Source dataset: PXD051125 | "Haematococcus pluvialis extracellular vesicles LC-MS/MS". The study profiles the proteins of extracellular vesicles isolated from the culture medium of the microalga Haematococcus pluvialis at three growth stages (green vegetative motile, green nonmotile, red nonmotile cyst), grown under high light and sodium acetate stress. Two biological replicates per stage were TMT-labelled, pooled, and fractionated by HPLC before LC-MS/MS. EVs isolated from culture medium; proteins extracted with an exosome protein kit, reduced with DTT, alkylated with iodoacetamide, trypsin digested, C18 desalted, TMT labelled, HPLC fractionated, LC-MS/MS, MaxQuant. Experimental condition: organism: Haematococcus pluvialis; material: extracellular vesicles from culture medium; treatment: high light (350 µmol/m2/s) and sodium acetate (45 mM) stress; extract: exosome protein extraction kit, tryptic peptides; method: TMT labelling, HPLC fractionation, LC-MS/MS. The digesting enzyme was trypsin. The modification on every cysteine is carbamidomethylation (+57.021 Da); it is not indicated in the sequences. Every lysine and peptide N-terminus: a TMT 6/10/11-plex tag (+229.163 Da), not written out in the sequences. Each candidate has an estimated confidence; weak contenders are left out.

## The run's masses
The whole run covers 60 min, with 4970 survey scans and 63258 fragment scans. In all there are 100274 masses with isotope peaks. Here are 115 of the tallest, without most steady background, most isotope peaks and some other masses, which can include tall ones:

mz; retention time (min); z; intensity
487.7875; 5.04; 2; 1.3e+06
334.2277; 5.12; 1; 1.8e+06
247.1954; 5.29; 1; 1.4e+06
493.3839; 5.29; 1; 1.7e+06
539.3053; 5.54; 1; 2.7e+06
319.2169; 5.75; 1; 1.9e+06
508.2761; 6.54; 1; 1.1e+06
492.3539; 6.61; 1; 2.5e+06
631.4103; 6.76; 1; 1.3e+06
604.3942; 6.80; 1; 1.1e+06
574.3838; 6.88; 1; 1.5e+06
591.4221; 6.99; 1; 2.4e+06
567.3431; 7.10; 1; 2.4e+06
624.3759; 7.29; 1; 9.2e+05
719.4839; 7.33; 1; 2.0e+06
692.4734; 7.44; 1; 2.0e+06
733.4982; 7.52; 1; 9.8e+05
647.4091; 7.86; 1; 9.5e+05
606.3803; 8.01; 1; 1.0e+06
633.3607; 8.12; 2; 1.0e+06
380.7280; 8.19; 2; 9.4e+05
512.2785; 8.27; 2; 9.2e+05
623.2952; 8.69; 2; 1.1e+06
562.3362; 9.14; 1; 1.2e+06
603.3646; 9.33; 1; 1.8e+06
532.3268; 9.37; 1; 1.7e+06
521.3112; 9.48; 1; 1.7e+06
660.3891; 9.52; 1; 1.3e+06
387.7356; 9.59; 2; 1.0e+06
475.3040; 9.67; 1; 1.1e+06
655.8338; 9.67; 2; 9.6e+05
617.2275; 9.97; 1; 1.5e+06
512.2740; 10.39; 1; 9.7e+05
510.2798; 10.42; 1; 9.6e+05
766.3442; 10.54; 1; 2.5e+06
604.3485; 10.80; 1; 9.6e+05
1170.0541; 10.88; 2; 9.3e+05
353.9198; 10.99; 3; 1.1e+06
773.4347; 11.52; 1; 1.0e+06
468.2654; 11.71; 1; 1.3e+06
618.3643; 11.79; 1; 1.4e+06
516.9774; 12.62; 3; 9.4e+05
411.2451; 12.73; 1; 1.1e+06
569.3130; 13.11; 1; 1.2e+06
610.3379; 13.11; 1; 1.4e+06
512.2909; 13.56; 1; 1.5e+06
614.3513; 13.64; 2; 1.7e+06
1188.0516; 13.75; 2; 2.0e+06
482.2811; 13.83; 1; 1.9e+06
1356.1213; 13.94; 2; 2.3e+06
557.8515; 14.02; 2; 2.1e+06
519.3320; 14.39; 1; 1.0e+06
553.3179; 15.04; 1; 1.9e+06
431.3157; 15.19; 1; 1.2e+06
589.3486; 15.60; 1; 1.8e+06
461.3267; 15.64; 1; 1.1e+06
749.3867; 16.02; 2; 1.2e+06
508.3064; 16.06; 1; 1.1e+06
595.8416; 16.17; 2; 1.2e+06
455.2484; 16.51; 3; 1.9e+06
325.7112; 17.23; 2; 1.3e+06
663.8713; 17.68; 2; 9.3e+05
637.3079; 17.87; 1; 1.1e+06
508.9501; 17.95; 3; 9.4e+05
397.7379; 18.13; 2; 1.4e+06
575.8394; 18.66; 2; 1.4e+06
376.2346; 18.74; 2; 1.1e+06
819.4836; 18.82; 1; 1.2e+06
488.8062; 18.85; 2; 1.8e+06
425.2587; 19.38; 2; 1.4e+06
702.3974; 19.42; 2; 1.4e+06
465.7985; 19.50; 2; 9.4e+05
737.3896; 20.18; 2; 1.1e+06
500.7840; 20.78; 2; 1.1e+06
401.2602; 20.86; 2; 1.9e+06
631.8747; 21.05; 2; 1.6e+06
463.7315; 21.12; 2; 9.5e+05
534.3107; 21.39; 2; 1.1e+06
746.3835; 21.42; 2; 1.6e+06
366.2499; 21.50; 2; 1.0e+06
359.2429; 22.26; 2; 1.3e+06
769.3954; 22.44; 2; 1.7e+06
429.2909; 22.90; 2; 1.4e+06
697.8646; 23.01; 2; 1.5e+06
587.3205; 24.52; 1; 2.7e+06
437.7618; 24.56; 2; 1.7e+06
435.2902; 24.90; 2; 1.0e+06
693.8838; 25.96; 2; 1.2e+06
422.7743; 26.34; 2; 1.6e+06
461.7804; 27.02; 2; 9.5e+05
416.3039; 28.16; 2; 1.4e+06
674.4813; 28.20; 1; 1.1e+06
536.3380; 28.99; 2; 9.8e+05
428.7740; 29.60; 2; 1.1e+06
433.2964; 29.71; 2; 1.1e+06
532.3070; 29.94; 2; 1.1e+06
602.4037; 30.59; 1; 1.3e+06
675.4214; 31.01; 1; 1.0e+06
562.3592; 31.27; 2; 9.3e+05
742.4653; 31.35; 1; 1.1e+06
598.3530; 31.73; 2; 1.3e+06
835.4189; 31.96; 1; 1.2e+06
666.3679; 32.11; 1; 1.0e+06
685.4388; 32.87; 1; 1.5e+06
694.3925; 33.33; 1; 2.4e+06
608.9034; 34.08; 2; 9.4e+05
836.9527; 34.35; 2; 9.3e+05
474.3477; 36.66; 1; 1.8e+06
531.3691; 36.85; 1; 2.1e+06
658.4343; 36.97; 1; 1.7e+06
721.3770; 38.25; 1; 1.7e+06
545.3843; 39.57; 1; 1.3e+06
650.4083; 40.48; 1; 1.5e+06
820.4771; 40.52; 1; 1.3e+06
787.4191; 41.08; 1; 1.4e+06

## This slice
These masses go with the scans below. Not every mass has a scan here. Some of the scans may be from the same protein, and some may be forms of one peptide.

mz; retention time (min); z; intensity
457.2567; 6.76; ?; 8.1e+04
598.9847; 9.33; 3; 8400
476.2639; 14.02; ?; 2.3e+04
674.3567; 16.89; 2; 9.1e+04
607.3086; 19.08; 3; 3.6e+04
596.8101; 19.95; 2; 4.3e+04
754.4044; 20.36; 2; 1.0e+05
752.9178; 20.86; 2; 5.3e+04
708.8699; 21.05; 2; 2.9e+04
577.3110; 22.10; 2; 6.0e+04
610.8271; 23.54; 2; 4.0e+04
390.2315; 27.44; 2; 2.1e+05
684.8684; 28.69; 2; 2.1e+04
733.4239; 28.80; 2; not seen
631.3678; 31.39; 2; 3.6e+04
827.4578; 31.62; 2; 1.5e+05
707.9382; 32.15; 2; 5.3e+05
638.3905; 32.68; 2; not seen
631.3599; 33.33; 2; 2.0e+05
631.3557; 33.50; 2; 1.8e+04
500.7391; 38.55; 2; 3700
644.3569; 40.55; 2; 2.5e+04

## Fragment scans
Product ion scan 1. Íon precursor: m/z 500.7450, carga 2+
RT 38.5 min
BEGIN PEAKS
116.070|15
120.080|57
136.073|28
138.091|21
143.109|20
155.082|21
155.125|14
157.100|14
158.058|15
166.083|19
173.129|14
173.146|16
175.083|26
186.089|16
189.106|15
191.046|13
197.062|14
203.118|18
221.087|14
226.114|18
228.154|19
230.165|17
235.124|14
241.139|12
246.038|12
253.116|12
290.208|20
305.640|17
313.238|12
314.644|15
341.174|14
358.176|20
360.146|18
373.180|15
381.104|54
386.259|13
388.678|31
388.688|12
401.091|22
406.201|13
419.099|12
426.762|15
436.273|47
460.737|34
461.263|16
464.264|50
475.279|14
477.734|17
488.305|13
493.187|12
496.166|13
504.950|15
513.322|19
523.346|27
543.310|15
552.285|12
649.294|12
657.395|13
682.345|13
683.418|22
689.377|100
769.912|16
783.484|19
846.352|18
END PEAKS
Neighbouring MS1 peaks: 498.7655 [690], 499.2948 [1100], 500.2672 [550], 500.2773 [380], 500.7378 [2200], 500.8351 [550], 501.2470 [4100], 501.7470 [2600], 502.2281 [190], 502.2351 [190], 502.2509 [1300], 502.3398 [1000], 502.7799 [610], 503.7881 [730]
Candidate sequences: not identified

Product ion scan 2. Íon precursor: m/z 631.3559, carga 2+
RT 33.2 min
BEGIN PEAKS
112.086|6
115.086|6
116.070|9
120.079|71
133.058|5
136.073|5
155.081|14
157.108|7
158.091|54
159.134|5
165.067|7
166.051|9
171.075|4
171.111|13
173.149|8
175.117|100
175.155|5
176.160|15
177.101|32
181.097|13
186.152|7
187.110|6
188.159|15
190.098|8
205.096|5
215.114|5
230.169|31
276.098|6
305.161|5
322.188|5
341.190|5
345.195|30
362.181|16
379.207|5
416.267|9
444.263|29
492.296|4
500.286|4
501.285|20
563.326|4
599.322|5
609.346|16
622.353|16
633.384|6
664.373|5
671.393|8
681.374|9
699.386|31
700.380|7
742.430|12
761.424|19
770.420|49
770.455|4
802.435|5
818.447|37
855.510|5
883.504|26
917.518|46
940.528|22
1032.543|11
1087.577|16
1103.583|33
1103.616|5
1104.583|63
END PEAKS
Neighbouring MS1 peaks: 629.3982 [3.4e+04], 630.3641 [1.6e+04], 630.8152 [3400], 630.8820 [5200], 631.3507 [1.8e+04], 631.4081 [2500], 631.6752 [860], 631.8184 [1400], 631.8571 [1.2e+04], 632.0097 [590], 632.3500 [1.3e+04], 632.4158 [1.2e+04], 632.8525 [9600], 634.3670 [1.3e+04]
Candidate sequences:
1. DVGPTAIGFR (very strong)
Protein: Uncharacterized protein (HaLaN_24557, A0A699ZVC1, Haematococcus lacustris)
Ion assignments: 175.117 y1, 120.079 imm(F), 158.091 y1-NH3, 770.420 b6, 917.518 y9, 818.447 y8, 177.101 internal GF-CO, 699.386 b5, 230.169 intact tag, 345.195 b1, 444.263 b2, 883.504 b7, 940.528 b8, 501.285 b3, 761.424 y7, 362.181 y3-NH3, 622.353 prec-H2O(2+), 155.081 internal GP, 171.111 internal IG, 742.430 a6, 681.374 b5-H2O, 416.267 a2, 671.393 a5, 157.108 y1-H2O, 112.086 imm(R-NH3), 305.161 y2-NH3, 379.207 y3, 855.510 a7, 205.096 internal GF, 664.373 y6, 322.188 y2, 492.296 y4, 563.326 y5

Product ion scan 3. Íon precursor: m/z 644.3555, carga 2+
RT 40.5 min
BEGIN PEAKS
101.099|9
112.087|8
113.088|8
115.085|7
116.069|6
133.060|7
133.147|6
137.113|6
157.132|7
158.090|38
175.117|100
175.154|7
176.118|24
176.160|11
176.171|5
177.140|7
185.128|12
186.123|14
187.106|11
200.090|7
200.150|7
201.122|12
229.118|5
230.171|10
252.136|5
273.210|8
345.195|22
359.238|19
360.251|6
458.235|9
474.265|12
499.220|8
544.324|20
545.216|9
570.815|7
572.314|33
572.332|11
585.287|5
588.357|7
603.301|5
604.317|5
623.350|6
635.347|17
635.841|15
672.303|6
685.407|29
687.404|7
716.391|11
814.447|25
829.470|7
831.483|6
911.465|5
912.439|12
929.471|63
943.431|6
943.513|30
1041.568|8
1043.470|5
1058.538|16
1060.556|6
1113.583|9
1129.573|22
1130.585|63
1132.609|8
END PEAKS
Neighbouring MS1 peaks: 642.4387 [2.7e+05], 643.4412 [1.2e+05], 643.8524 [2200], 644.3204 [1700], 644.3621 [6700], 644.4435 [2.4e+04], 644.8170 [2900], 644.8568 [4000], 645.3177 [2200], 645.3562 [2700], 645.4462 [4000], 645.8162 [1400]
Candidate sequences:
1. DNLLEDIAR (strong)
Protein: Phosphoenolpyruvate carboxylase (HaLaN_30793, A0A6A0AHD8, Haematococcus lacustris)
Ion assignments: 175.117 y1, 929.471 b6, 158.090 y1-NH3, 572.314 b3, 943.513 y8, 685.407 b4, 814.447 b5, 345.195 b1, 544.324 a3, 359.238 y3, 635.347 prec-H2O(2+), 635.841 prec-NH3(2+), 474.265 y4, 912.439 b6-NH3, 185.128 internal IA, 201.122 internal DI-CO, 716.391 y6, 230.171 intact tag, 1113.583 b8, 112.087 imm(R-NH3), 157.132 internal IA-CO, 829.470 y7, 911.465 b6-H2O, 229.118 internal DI, 585.287 y5-H2O, 603.301 y5

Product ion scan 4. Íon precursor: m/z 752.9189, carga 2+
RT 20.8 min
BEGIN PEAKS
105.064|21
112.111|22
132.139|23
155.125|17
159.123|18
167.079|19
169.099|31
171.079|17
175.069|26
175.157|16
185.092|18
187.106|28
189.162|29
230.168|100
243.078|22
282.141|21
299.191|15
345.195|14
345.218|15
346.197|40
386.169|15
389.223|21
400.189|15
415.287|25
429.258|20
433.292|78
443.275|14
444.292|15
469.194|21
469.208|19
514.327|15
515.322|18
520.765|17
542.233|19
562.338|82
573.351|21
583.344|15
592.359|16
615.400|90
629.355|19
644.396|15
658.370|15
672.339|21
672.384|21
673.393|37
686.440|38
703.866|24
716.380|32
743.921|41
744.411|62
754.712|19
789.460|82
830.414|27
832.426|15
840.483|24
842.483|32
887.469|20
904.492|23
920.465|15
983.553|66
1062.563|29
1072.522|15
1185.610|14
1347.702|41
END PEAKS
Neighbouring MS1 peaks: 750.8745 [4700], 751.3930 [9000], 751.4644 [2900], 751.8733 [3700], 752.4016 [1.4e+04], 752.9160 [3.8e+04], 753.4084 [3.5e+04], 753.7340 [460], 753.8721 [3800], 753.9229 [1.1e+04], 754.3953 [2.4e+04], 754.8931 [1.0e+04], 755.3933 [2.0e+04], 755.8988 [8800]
Candidate sequences:
1. NVASDNIEGK (very strong)
Protein: Ribosome production factor 2 homolog (HaLaN_15038, A0A699Z9I0, Haematococcus lacustris)
Ion assignments: 230.168 intact tag, 789.460 y5, 562.338 y3, 433.292 y2, 744.411 prec-NH3(2+), 743.921 prec-H2O(2+), 716.380 b5, 1062.563 y8, 830.414 b6, 415.287 a2, 904.492 y6, 887.469 y6-NH3, 583.344 b4-H2O, 514.327 b3, 443.275 b2

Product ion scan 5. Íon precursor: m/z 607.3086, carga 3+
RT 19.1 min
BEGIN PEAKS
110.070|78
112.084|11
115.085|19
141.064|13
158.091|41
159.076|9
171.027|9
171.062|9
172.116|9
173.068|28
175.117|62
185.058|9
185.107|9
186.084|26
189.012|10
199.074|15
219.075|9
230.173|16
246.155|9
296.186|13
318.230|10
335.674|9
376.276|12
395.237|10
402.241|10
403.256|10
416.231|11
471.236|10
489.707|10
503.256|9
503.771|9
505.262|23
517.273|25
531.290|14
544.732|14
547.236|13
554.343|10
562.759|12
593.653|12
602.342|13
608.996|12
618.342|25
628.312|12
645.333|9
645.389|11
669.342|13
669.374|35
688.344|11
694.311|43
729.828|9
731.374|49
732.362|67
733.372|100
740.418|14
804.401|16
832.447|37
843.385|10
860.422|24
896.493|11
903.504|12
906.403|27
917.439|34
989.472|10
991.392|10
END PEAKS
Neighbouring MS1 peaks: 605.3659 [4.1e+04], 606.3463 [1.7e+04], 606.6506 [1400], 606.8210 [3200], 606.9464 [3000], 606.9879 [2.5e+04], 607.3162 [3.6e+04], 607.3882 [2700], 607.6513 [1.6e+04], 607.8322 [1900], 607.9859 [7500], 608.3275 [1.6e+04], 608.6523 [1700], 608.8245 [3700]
Candidate sequences:
1. M(ox)QIDVAGQSQDVQR (very strong)
Protein: Vesicle-fusing ATPase (HaLaN_24457, A0A699ZWI1, Haematococcus lacustris)
Ion assignments: 733.372 b4, 732.362 y6, 175.117 y1, 158.091 y1-NH3, 832.447 b5, 669.374 b4-CH4SO, 917.439 y8, 618.342 b3, 517.273 y4, 860.422 y7, 505.262 b2, 628.312 y5-NH3, 843.385 y7-NH3, 402.241 y3, 645.333 y5

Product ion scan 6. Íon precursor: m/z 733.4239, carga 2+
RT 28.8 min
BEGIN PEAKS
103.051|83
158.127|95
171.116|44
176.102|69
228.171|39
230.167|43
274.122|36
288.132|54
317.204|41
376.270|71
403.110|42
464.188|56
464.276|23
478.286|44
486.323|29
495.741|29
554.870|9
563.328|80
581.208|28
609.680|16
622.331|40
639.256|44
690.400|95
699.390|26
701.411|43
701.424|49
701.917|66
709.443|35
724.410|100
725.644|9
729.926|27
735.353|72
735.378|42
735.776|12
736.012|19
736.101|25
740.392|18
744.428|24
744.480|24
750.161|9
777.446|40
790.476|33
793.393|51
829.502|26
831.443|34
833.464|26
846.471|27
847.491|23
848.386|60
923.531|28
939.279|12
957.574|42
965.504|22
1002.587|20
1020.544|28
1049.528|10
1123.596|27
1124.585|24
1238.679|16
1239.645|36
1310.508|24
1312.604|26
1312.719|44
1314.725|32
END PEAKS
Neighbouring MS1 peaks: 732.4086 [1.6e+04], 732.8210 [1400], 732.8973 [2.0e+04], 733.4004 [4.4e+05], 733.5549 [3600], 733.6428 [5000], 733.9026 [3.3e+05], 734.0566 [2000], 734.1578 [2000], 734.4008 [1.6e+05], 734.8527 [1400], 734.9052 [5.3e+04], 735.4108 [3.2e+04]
Candidate sequences: unassigned

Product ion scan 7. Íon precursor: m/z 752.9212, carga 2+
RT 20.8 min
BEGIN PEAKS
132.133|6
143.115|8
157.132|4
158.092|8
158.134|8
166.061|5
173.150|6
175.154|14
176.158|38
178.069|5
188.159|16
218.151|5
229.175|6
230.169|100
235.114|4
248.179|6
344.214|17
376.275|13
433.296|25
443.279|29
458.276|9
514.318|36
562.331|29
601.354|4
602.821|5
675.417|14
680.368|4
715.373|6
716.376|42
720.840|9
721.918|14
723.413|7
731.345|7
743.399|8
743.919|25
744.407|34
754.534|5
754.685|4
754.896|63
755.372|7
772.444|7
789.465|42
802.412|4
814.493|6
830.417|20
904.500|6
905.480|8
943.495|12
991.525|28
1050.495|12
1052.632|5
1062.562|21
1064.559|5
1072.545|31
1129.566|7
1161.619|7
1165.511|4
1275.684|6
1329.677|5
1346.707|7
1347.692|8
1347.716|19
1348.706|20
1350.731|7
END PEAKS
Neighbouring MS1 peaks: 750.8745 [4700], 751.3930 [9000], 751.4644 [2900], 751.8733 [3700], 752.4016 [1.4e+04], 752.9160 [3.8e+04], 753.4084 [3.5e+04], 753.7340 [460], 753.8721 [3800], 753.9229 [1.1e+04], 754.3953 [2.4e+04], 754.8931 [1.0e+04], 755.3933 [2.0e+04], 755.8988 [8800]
The same precursor as scan 4 and at about the same time. Recurring here: that scan's b2, b3, b5, b6, y2, y5, y6 and y8.
Candidate sequences:
1. NVASDNIEGK (very strong)
Protein: Ribosome production factor 2 homolog (HaLaN_15038, A0A699Z9I0, Haematococcus lacustris)
Ion assignments: 230.169 intact tag, 789.465 y5, 716.376 b5, 514.318 b3, 744.407 prec-NH3(2+), 1072.545 b8, 443.279 b2, 991.525 y7, 433.296 y2, 743.919 prec-H2O(2+), 1062.562 y8, 830.417 b6, 344.214 b1, 675.417 y4, 376.275 y1, 943.495 b7, 772.444 y5-NH3, 1129.566 b9, 1161.619 y9, 904.500 y6, 601.354 b4

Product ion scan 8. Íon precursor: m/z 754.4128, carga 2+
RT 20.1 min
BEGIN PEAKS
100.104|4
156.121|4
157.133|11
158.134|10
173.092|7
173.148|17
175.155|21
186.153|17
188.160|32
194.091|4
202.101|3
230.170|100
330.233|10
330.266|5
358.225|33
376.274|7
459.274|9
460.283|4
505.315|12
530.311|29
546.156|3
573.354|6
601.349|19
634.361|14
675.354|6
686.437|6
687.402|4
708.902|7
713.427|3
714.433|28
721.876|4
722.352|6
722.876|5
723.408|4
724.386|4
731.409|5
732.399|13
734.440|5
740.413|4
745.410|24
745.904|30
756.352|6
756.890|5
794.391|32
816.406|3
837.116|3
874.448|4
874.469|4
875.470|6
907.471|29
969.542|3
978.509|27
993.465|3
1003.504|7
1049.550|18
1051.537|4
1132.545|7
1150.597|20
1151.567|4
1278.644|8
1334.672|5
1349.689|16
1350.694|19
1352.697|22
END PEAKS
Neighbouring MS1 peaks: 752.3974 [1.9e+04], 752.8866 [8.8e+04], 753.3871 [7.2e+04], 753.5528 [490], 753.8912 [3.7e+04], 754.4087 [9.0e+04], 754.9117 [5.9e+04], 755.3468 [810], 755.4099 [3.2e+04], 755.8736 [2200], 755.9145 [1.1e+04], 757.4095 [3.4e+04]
Candidate sequences:
1. QTAALCEEK (very strong)
Protein: Uncharacterized protein (HaLaN_21156, A0A699ZLK0, Haematococcus lacustris)
Ion assignments: 230.170 intact tag, 358.225 b1, 794.391 y4, 745.904 prec-NH3(2+), 530.311 b3, 907.471 y5, 714.433 b5, 978.509 y6, 745.410 prec-H2O(2+), 1150.597 y8, 601.349 b4, 1049.550 y7, 634.361 y3, 505.315 y2, 330.233 a1, 459.274 b2, 1132.545 b8, 376.274 y1, 1003.504 b7, 173.092 internal TA, 573.354 a4, 686.437 a5, 874.469 b6

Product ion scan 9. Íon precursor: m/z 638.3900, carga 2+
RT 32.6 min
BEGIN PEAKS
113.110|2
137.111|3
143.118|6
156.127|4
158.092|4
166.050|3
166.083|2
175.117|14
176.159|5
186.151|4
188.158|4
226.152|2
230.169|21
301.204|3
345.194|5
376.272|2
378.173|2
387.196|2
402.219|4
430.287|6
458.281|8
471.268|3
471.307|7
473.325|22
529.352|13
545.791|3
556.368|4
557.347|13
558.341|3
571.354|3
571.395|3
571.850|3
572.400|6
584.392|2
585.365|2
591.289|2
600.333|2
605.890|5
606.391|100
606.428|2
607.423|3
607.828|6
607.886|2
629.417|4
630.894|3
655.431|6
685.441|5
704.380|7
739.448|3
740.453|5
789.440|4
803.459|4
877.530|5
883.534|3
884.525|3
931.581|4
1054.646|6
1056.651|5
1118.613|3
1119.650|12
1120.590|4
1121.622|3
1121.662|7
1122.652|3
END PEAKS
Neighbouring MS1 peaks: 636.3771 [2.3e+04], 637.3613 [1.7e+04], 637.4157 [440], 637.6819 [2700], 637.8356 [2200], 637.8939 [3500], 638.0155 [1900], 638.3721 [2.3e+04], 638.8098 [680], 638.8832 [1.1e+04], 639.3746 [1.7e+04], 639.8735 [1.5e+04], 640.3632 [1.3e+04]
Candidate sequences:
1. DLVM(ox)VPK (very strong)
Protein: Serine/threonine-protein phosphatase (HaLaN_22572, A0A6A0A3V7, Haematococcus lacustris)
Ion assignments: 606.391 prec-CH4SO(2+), 473.325 y2, 230.169 intact tag, 557.347 b3, 529.352 a3, 458.281 b2, 704.380 b4, 430.287 a2, 572.400 y3, 655.431 y4-CH4SO, 345.194 b1, 803.459 b5, 931.581 y6, 739.448 b5-CH4SO, 376.272 y1

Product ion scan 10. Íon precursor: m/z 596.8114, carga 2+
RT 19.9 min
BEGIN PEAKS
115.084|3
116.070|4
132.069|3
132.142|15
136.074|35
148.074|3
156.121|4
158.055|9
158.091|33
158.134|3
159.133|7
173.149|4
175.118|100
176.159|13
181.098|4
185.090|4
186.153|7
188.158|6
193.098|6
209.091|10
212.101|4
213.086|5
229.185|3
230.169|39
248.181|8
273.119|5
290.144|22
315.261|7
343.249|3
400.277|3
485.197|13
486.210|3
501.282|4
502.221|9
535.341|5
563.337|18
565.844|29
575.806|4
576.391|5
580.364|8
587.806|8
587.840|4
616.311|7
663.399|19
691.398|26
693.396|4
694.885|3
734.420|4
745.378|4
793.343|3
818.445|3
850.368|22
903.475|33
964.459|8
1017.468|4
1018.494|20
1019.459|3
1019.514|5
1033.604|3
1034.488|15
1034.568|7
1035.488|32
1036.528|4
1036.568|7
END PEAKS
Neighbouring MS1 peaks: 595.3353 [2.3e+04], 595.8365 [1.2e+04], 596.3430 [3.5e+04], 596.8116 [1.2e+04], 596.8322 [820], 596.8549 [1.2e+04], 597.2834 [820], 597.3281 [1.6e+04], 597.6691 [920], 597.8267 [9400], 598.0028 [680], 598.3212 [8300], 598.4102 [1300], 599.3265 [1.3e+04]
Candidate sequences:
1. LGYQPDDR (very strong)
Protein: Uncharacterized protein (HaLaN_10111, A0A699Z435, Haematococcus lacustris)
Ion assignments: 175.118 y1, 230.169 intact tag, 136.074 imm(Y), 158.091 y1-NH3, 903.475 b6, 691.398 b4, 850.368 y7, 290.144 y2, 1018.494 b7, 663.399 a4, 563.337 b3, 485.197 y4-NH3, 502.221 y4, 587.806 prec-H2O(2+), 315.261 a1, 213.086 internal PD, 535.341 a3, 273.119 y2-NH3, 185.090 internal PD-CO, 793.343 y6, 343.249 b1, 400.277 b2

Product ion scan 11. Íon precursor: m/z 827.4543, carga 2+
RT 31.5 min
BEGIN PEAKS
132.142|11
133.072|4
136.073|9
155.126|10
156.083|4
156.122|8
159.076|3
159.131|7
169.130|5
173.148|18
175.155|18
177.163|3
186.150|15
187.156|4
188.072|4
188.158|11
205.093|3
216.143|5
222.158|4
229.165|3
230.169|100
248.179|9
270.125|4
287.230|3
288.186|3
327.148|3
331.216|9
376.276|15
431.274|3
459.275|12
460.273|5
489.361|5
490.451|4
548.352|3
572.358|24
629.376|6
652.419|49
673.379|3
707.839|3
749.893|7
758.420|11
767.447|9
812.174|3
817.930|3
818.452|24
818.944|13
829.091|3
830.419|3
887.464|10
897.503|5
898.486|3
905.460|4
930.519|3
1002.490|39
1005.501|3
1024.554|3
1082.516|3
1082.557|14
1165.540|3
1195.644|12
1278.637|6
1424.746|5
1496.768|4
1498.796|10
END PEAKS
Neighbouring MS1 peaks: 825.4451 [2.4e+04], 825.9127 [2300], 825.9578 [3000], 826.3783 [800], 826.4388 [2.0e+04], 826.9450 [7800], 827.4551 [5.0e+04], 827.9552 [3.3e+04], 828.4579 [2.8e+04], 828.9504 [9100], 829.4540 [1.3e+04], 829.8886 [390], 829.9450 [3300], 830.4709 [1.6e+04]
Candidate sequences:
1. TQIGEEDYLK (very strong)
Protein: ATP synthase subunit a, chloroplastic (atpI, A0A0S2IDC0, Haematococcus lacustris)
Ion assignments: 230.169 intact tag, 652.419 y3, 1002.490 b7, 572.358 b3, 818.452 prec-H2O(2+), 376.276 y1, 1082.557 y7, 818.944 prec-NH3(2+), 1195.644 y8, 459.275 b2, 758.420 b5, 887.464 b6, 136.073 imm(Y), 331.216 b1, 767.447 y4, 1278.637 b9, 629.376 b4, 489.361 y2, 431.274 a2, 1165.540 b8

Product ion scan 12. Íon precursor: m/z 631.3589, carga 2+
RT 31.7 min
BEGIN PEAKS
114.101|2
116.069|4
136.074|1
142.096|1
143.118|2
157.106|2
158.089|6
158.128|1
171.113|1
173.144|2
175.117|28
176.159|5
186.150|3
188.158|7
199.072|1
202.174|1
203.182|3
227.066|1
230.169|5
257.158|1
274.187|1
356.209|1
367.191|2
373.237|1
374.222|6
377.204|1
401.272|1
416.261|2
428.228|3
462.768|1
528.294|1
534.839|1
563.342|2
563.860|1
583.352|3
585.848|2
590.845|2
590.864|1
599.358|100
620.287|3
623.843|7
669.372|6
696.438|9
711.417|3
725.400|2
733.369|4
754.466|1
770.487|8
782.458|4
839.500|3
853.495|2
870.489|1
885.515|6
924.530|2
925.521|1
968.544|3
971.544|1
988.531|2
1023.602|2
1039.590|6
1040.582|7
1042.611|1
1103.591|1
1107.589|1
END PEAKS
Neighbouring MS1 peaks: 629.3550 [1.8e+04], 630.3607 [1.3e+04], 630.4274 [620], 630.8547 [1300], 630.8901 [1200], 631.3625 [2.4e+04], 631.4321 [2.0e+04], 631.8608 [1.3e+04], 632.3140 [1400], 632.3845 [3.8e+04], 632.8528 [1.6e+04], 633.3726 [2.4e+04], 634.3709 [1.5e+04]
Candidate sequences:
1. M(ox)DQLLAAVR (very strong)
Protein: 3beta_HSD domain-containing protein (HaLaN_10772, A0A699YYN9, Haematococcus lacustris)
Ion assignments: 599.358 prec-CH4SO(2+), 175.117 y1, 770.487 y7, 885.515 y8, 158.089 y1-NH3, 669.372 b4-CH4SO, 230.169 intact tag, 733.369 b4, 782.458 b5-CH4SO, 620.287 b3, 416.261 y4, 1023.602 b8-CH4SO, 988.531 b7, 924.530 b7-CH4SO, 853.495 b6-CH4SO, 377.204 b1, 274.187 y2, 257.158 y2-NH3

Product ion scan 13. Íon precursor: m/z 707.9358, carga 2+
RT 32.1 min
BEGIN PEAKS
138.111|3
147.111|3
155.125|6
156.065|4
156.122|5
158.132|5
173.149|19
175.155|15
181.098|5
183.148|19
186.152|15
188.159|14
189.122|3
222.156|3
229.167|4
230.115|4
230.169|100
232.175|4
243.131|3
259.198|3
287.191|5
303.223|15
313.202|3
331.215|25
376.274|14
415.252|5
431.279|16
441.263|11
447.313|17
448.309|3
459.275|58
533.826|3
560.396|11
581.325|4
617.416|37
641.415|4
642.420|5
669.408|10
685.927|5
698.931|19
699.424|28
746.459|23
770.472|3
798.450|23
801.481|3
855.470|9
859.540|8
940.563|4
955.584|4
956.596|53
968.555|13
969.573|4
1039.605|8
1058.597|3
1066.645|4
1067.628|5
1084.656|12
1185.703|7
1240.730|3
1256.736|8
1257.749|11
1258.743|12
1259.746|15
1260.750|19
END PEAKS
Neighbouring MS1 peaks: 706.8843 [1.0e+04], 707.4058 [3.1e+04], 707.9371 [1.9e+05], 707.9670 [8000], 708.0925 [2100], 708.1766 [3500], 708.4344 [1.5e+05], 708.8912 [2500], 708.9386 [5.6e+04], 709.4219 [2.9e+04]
Candidate sequences:
1. TQPLEGLAK (very strong)
Protein: Chlorophyll a-b binding protein, chloroplastic (HaLaN_05646, A0A699YV57, Haematococcus lacustris)
Ion assignments: 230.169 intact tag, 459.275 b2, 956.596 y7, 617.416 y4, 699.424 prec-NH3(2+), 331.215 b1, 798.450 b5, 746.459 y5, 698.931 prec-H2O(2+), 447.313 y2, 431.279 a2, 303.223 a1, 376.274 y1, 968.555 b7, 1084.656 y8, 560.396 y3, 441.263 b2-H2O, 669.408 b4, 855.470 b6, 1039.605 b8, 859.540 y6, 1067.628 y8-NH3, 581.325 internal PLEGLA, 940.563 a7, 641.415 a4, 1066.645 y8-H2O, 533.826 y8-H2O(2+), 243.131 internal LE

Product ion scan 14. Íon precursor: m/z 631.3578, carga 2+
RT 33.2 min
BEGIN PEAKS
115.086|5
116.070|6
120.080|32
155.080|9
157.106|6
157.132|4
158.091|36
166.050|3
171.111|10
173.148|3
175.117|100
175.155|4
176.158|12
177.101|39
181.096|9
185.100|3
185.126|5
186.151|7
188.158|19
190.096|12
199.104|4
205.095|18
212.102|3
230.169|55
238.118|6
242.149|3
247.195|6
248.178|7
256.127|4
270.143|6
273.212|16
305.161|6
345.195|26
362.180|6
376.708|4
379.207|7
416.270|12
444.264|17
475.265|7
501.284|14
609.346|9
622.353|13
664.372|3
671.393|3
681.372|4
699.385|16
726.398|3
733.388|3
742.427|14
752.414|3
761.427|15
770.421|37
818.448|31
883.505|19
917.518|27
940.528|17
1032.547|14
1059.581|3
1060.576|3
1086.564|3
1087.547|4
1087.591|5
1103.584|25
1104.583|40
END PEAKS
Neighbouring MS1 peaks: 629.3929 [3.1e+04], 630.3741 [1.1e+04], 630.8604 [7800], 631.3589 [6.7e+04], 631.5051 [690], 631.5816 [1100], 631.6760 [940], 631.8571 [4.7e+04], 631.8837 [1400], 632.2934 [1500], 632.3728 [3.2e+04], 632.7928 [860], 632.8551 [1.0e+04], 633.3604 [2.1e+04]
Same precursor as scan 2 and at about the same time. The peaks in common include scan 2's b7, b8, y1, y3, y6, y7, y8 and y9.
Candidate sequences:
1. DVGPTAIGFR (very strong)
Protein: Uncharacterized protein (HaLaN_24557, A0A699ZVC1, Haematococcus lacustris)
Ion assignments: 175.117 y1, 230.169 intact tag, 177.101 internal GF-CO, 770.421 b6, 158.091 y1-NH3, 120.080 imm(F), 818.448 y8, 917.518 y9, 345.195 b1, 883.505 b7, 205.095 internal GF, 444.264 b2, 940.528 b8, 699.385 b5, 761.427 y7, 742.427 a6, 501.284 b3, 622.353 prec-H2O(2+), 416.270 a2, 171.111 internal IG, 155.080 internal GP, 379.207 y3, 475.265 y4-NH3, 362.180 y3-NH3, 305.161 y2-NH3, 157.106 y1-H2O, 270.143 internal PTA, 238.118 internal GPT-H2O, 185.126 internal AI, 1087.591 b9, 681.372 b5-H2O, 157.132 internal AI-CO, 256.127 internal GPT, 752.414 b6-H2O, 664.372 y6, 242.149 internal AIG, 671.393 a5

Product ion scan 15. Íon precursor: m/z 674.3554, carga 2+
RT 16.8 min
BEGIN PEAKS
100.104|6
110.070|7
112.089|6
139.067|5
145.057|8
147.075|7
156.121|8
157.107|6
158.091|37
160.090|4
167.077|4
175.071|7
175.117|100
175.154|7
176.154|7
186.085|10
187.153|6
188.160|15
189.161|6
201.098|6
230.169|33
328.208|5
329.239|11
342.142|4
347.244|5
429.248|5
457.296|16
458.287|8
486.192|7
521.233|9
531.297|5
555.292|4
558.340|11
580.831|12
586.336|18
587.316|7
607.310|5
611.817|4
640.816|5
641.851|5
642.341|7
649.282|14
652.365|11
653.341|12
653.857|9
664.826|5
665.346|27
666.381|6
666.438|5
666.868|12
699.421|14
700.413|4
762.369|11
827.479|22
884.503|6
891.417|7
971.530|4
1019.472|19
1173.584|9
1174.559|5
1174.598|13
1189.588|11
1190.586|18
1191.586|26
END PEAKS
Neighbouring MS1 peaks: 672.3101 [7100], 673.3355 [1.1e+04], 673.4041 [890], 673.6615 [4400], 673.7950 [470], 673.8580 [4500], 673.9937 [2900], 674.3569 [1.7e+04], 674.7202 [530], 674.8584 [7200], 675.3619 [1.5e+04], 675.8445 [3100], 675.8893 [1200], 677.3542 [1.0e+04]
Candidate sequences:
1. VQELQGSSDR (very strong)
Protein: C2 Aida-type domain-containing protein (HaLaN_13888, A0A699Z6T0, Haematococcus lacustris)
Ion assignments: 175.117 y1, 158.091 y1-NH3, 230.169 intact tag, 665.346 prec-H2O(2+), 827.479 b5, 1019.472 y9, 586.336 b3, 457.296 b2, 699.421 b4, 649.282 y6, 762.369 y7, 558.340 a3, 329.239 b1, 186.085 internal QG, 1173.584 b9, 521.233 y5, 891.417 y8, 147.075 internal SS-CO, 175.071 internal SS, 157.107 y1-H2O, 884.503 b6, 971.530 b7

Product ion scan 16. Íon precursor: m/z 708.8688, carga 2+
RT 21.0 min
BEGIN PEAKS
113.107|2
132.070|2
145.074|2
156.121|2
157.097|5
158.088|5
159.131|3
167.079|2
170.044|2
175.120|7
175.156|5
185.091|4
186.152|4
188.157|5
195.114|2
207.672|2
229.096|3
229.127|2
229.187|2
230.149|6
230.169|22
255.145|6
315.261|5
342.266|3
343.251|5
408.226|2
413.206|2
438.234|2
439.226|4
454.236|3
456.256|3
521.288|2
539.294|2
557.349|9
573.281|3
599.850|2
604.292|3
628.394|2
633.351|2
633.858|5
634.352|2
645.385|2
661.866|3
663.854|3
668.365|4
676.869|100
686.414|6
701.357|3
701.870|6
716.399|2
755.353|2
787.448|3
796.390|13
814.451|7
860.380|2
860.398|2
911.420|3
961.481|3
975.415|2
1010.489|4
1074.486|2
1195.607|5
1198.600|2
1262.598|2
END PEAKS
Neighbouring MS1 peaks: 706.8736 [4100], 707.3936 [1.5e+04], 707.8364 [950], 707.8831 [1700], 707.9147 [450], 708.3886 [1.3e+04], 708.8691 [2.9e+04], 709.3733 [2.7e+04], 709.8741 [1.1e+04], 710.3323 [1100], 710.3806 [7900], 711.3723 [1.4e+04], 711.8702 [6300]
Candidate sequences:
1. IVDAGEM(ox)PSPR (very strong)
Protein: Serine/threonine-protein phosphatase (HaLaN_22572, A0A6A0A3V7, Haematococcus lacustris)
Ion assignments: 676.869 prec-CH4SO(2+), 230.169 intact tag, 796.390 y8-CH4SO, 557.349 b3, 175.120 y1, 814.451 b6, 255.145 y2-NH3, 343.251 b1, 315.261 a1, 1010.489 y10-CH4SO, 439.226 y4-NH3, 456.256 y4, 961.481 b7, 911.420 y9-CH4SO, 628.394 b4, 1074.486 y10, 975.415 y9, 539.294 y5-CH4SO, 860.398 y8

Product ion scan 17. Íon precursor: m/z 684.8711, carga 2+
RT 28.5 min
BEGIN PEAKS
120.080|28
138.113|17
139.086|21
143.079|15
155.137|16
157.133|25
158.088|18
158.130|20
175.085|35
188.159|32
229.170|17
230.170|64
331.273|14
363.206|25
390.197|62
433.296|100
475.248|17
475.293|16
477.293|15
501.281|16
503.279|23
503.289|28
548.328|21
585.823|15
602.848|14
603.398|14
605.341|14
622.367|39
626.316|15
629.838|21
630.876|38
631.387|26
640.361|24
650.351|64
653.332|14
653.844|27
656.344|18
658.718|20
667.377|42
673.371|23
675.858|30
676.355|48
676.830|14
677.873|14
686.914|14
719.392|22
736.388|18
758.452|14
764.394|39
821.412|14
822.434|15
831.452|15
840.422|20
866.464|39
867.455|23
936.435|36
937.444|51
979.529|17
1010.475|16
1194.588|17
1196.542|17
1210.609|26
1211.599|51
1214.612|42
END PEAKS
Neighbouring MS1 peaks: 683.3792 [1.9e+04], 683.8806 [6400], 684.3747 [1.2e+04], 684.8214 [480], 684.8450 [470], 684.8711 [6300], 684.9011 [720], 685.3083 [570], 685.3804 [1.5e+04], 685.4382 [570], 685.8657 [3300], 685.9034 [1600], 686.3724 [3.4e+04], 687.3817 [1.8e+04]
Candidate sequences:
1. CIFNGN(deam)GK (very strong)
Protein: Diaminopimelate decarboxylase chloroplastic-like (HaLaN_14962, A0A699ZQJ5, Haematococcus lacustris)
Ion assignments: 433.296 y2, 650.351 b3, 230.170 intact tag, 390.197 b1, 676.355 prec-NH3(2+), 622.367 a3, 764.394 b4, 866.464 y6, 936.435 b6, 675.858 prec-H2O(2+), 503.289 b2, 120.080 imm(F), 719.392 y5, 548.328 y3, 979.529 y7, 475.293 a2, 605.341 y4, 821.412 b5

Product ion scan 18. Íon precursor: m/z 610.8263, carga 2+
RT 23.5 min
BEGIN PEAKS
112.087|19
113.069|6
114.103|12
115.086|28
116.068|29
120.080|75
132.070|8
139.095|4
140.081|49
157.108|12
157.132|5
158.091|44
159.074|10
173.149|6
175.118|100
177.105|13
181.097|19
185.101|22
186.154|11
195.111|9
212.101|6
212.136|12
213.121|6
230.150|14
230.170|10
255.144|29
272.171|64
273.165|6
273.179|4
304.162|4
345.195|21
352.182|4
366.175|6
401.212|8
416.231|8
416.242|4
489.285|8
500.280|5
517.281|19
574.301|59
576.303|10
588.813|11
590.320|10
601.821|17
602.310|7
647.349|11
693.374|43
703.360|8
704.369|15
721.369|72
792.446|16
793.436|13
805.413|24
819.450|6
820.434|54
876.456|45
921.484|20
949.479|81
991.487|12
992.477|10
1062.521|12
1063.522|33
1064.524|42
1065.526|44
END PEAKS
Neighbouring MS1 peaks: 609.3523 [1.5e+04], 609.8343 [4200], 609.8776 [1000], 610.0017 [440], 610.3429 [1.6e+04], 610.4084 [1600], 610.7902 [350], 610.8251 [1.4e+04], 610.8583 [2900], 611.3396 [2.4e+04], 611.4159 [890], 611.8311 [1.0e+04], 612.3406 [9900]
Candidate sequences:
1. DATGFVEPR (very strong)
Protein: C2 Aida-type domain-containing protein (HaLaN_13888, A0A699Z6T0, Haematococcus lacustris)
Ion assignments: 175.118 y1, 949.479 b7, 120.080 imm(F), 721.369 b5, 272.171 y2, 574.301 b4, 820.434 b6, 876.456 y8, 158.091 y1-NH3, 693.374 a5, 255.144 y2-NH3, 805.413 y7, 345.195 b1, 921.484 a7, 112.087 imm(R-NH3), 517.281 b3, 601.821 prec-H2O(2+), 792.446 a6, 704.369 y6, 157.108 y1-H2O, 647.349 y5, 159.074 internal TG, 230.170 intact tag, 401.212 y3, 489.285 a3, 416.231 b2, 703.360 b5-H2O, 602.310 prec-NH3(2+), 500.280 y4, 304.162 internal GFV

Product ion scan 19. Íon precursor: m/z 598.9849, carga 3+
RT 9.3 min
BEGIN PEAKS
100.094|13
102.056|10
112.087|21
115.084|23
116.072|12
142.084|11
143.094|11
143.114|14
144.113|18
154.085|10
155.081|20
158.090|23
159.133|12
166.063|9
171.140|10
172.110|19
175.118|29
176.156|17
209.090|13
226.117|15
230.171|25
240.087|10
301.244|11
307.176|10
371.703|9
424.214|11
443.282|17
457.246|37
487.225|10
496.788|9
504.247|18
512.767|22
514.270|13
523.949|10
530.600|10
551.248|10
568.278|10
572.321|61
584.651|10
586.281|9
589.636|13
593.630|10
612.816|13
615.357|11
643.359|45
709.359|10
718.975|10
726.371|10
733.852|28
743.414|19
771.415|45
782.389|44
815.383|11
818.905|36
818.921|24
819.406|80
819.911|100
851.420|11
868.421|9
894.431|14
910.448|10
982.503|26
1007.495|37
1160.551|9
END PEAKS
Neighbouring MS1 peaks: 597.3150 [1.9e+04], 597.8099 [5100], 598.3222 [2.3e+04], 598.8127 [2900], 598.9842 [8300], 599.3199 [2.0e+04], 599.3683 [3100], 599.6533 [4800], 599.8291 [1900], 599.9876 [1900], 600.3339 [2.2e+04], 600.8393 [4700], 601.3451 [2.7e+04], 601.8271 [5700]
Candidate sequences:
1. VNEAQPQGERPAGGR (very strong)
Protein: RRM domain-containing protein (HaLaN_32072, A0A6A0AKF8, Haematococcus lacustris)
Ion assignments: 572.321 b3, 771.415 b5, 643.359 b4, 782.389 y8-NH3, 1007.495 y10-NH3, 457.246 y5, 175.118 y1, 733.852 y14(2+), 230.171 intact tag, 158.090 y1-NH3, 512.767 y10(2+), 112.087 imm(R-NH3), 504.247 y10-NH3(2+), 443.282 b2, 226.117 internal PAG, 301.244 a1, 102.056 imm(E), 307.176 y6(2+), 568.278 y11-NH3(2+), 910.448 y9-NH3, 709.359 b11-H2O(2+), 371.703 y7(2+)

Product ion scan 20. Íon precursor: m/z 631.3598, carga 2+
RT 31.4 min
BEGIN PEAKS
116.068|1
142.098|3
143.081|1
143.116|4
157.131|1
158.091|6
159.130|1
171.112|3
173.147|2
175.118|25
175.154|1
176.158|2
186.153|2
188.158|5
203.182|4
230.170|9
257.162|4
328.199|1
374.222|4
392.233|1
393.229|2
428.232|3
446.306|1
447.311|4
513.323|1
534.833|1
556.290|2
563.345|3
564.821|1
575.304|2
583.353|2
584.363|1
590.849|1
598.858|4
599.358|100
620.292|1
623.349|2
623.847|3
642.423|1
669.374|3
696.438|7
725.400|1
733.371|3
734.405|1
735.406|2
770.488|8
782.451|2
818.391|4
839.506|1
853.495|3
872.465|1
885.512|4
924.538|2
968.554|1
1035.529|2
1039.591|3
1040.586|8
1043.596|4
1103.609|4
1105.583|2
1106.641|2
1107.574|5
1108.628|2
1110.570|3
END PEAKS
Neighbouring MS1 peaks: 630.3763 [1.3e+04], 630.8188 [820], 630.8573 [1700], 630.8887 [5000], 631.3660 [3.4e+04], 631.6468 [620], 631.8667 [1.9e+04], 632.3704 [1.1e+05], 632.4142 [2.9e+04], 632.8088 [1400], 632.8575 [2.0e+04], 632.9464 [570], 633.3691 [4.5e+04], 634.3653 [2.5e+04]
Same precursor as scan 12 and at about the same time. Recurring here: scan 12's b3, b4, y1, y7 and y8.
Candidate sequences:
1. M(ox)DQLLAAVR (very strong)
Protein: 3beta_HSD domain-containing protein (HaLaN_10772, A0A699YYN9, Haematococcus lacustris)
Ion assignments: 599.358 prec-CH4SO(2+), 175.118 y1, 230.170 intact tag, 770.488 y7, 158.091 y1-NH3, 257.162 y2-NH3, 885.512 y8, 733.371 b4, 669.374 b4-CH4SO, 853.495 b6-CH4SO, 428.232 b2-CH4SO, 924.538 b7-CH4SO, 556.290 b3-CH4SO, 620.292 b3, 328.199 y3-NH3, 642.423 y6

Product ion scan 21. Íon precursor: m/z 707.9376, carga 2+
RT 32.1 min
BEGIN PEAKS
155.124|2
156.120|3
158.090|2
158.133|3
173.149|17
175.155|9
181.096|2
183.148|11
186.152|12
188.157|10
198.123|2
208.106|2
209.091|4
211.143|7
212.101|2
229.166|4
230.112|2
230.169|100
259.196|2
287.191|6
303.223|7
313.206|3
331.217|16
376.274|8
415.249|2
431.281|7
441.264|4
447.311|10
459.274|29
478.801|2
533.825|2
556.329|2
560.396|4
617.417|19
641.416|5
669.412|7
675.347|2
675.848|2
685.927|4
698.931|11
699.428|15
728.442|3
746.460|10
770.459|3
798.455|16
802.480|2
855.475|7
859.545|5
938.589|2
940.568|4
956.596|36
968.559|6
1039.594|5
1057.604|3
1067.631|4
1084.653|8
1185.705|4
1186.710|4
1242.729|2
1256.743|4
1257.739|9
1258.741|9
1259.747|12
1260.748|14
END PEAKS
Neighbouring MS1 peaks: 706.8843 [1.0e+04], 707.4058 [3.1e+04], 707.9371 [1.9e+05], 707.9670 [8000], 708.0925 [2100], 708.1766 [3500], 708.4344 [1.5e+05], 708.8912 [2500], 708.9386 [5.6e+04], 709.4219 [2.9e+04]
The same precursor as scan 13 and at about the same time. Recurring here: that scan's y1, y2, y3, y4, y5, y6, y7 and y8.
Candidate sequences:
1. TQPLEGLAK (very strong)
Protein: Chlorophyll a-b binding protein, chloroplastic (HaLaN_05646, A0A699YV57, Haematococcus lacustris)
Ion assignments: 230.169 intact tag, 956.596 y7, 459.274 b2, 617.417 y4, 331.217 b1, 798.455 b5, 699.428 prec-NH3(2+), 183.148 internal PL-CO, 698.931 prec-H2O(2+), 746.460 y5, 447.311 y2, 376.274 y1, 1084.653 y8, 669.412 b4, 211.143 internal PL, 303.223 a1, 431.281 a2, 855.475 b6, 968.559 b7, 1039.594 b8, 859.545 y6, 641.416 a4, 560.396 y3, 441.264 b2-H2O, 1067.631 y8-NH3, 940.568 a7, 770.459 a5, 728.442 y5-H2O, 556.329 b3, 478.801 y7(2+), 533.825 y8-H2O(2+), 938.589 y7-H2O

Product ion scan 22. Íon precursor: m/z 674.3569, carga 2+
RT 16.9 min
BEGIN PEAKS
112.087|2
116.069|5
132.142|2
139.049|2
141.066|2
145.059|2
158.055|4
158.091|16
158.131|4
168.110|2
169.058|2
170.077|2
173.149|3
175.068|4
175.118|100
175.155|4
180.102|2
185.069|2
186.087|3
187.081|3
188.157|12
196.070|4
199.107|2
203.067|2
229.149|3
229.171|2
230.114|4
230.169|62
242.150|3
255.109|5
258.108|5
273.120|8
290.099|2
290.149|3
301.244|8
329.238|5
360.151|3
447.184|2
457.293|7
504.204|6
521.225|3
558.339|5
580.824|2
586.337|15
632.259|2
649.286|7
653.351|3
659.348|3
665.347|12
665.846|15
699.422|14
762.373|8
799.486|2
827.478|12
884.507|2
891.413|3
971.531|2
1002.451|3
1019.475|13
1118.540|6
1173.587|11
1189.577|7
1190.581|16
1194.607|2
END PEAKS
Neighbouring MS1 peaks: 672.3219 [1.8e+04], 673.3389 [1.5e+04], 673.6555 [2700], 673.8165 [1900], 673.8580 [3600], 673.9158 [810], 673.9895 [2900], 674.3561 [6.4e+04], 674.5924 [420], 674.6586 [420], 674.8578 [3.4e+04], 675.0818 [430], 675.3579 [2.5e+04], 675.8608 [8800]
Same precursor as scan 15 and at about the same time. The peaks in common include scan 15's b7, b9, y1, y5, y6, y7, y8 and y9.
Candidate sequences:
1. VQELQGSSDR (very strong)
Protein: C2 Aida-type domain-containing protein (HaLaN_13888, A0A699Z6T0, Haematococcus lacustris)
Ion assignments: 175.118 y1, 230.169 intact tag, 158.091 y1-NH3, 665.846 prec-NH3(2+), 586.337 b3, 699.422 b4, 1019.475 y9, 827.478 b5, 665.347 prec-H2O(2+), 1173.587 b9, 301.244 a1, 762.373 y7, 273.120 y2-NH3, 457.293 b2, 649.286 y6, 504.204 y5-NH3, 329.238 b1, 258.108 internal QE, 558.339 a3, 230.114 internal QE-CO, 186.087 internal QG, 891.413 y8, 360.151 y3-NH3, 521.225 y5, 242.150 internal LQ, 1002.451 y9-NH3, 290.149 y2, 971.531 b7, 203.067 internal SD, 632.259 y6-NH3, 799.486 a5, 145.059 internal GS, 112.087 imm(R-NH3), 884.507 b6, 290.099 internal SSD, 447.184 y4-NH3

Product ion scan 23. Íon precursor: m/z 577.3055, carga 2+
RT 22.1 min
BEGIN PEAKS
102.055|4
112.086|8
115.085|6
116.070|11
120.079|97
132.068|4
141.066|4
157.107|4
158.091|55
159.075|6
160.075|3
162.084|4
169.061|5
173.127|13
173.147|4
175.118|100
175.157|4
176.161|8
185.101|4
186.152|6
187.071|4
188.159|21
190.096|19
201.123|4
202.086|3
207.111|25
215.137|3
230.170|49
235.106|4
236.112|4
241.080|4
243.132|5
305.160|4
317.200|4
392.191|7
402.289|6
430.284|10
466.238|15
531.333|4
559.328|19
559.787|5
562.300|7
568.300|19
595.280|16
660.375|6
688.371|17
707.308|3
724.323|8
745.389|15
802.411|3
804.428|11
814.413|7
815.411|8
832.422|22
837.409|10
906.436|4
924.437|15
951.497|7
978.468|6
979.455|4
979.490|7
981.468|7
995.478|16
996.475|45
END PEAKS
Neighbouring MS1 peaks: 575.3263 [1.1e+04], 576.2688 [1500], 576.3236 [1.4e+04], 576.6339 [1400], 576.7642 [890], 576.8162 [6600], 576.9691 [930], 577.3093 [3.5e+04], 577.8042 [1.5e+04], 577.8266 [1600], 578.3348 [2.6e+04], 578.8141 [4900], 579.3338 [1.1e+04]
Candidate sequences:
1. SLEEGSFR (very strong)
Protein: Derlin (HaLaN_08011, A0A699YPW8, Haematococcus lacustris)
Ion assignments: 175.118 y1, 120.079 imm(F), 158.091 y1-NH3, 230.170 intact tag, 207.111 internal SF-CO, 832.422 b6, 559.328 b3, 568.300 prec-H2O(2+), 688.371 b4, 595.280 y5, 745.389 b5, 466.238 y4, 804.428 a6, 430.284 b2, 837.409 y7, 724.323 y6, 112.086 imm(R-NH3), 951.497 a7, 979.490 b7, 392.191 y3-NH3, 814.413 b6-H2O, 159.075 internal EG-CO, 402.289 a2, 660.375 a4, 243.132 internal LE, 169.061 internal EG-H2O, 531.333 a3, 317.200 b1, 157.107 y1-H2O, 102.055 imm(E), 187.071 internal EG, 305.160 y2-NH3, 235.106 internal SF, 215.137 internal LE-CO

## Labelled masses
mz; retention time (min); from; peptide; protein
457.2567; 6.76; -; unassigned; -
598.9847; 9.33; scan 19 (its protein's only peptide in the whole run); VNEAQPQGERPAGGR; RRM domain-containing protein (A0A6A0AKF8) (rests on one peptide)
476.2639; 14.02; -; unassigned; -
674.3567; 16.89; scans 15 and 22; VQELQGSSDR; C2 Aida-type domain-containing protein (A0A699Z6T0)
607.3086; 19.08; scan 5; M(ox)QIDVAGQSQDVQR; Vesicle-fusing ATPase (A0A699ZWI1)
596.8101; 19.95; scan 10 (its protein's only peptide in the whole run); LGYQPDDR; Uncharacterized protein (A0A699Z435) (rests on one peptide)
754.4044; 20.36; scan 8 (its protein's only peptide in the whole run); QTAALCEEK; Uncharacterized protein (A0A699ZLK0) (rests on one peptide)
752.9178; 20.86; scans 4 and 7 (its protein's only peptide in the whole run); NVASDNIEGK; Ribosome production factor 2 homolog (A0A699Z9I0) (rests on one peptide)
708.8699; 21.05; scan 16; IVDAGEM(ox)PSPR; Serine/threonine-protein phosphatase (A0A6A0A3V7)
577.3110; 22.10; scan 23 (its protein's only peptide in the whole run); SLEEGSFR; Derlin (A0A699YPW8) (rests on one peptide)
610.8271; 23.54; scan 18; DATGFVEPR; C2 Aida-type domain-containing protein (A0A699Z6T0)
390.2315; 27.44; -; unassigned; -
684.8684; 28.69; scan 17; CIFNGN(deam)GK; Diaminopimelate decarboxylase chloroplastic-like (A0A699ZQJ5)
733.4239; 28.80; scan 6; unassigned; -
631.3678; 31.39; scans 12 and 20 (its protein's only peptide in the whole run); M(ox)DQLLAAVR; 3beta_HSD domain-containing protein (A0A699YYN9) (rests on one peptide)
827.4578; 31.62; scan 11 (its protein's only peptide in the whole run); TQIGEEDYLK; atpI (rests on one peptide)
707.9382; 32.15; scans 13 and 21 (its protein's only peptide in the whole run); TQPLEGLAK; Chlorophyll a-b binding protein, chloroplastic (A0A699YV57) (rests on one peptide)
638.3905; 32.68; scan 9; DLVM(ox)VPK; Serine/threonine-protein phosphatase (A0A6A0A3V7)
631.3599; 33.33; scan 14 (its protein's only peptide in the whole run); DVGPTAIGFR; Uncharacterized protein (A0A699ZVC1) (rests on one peptide)
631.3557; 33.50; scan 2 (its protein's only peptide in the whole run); DVGPTAIGFR; Uncharacterized protein (A0A699ZVC1) (rests on one peptide)
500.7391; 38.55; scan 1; unassigned; -
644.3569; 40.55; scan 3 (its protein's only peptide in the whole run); DNLLEDIAR; Phosphoenolpyruvate carboxylase (A0A6A0AHD8) (rests on one peptide)

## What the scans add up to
- Scans 9 and 16: 2 peptides of Serine/threonine-protein phosphatase (HaLaN_22572, A0A6A0A3V7, Haematococcus lacustris). These scans cover residues 28-38 and 515-521 of its 571 residues.
- Scans 15, 18 and 22: 2 peptides of C2 Aida-type domain-containing protein (HaLaN_13888, A0A699Z6T0, Haematococcus lacustris). These scans cover residues 68-77 and 168-176 of its 767 residues.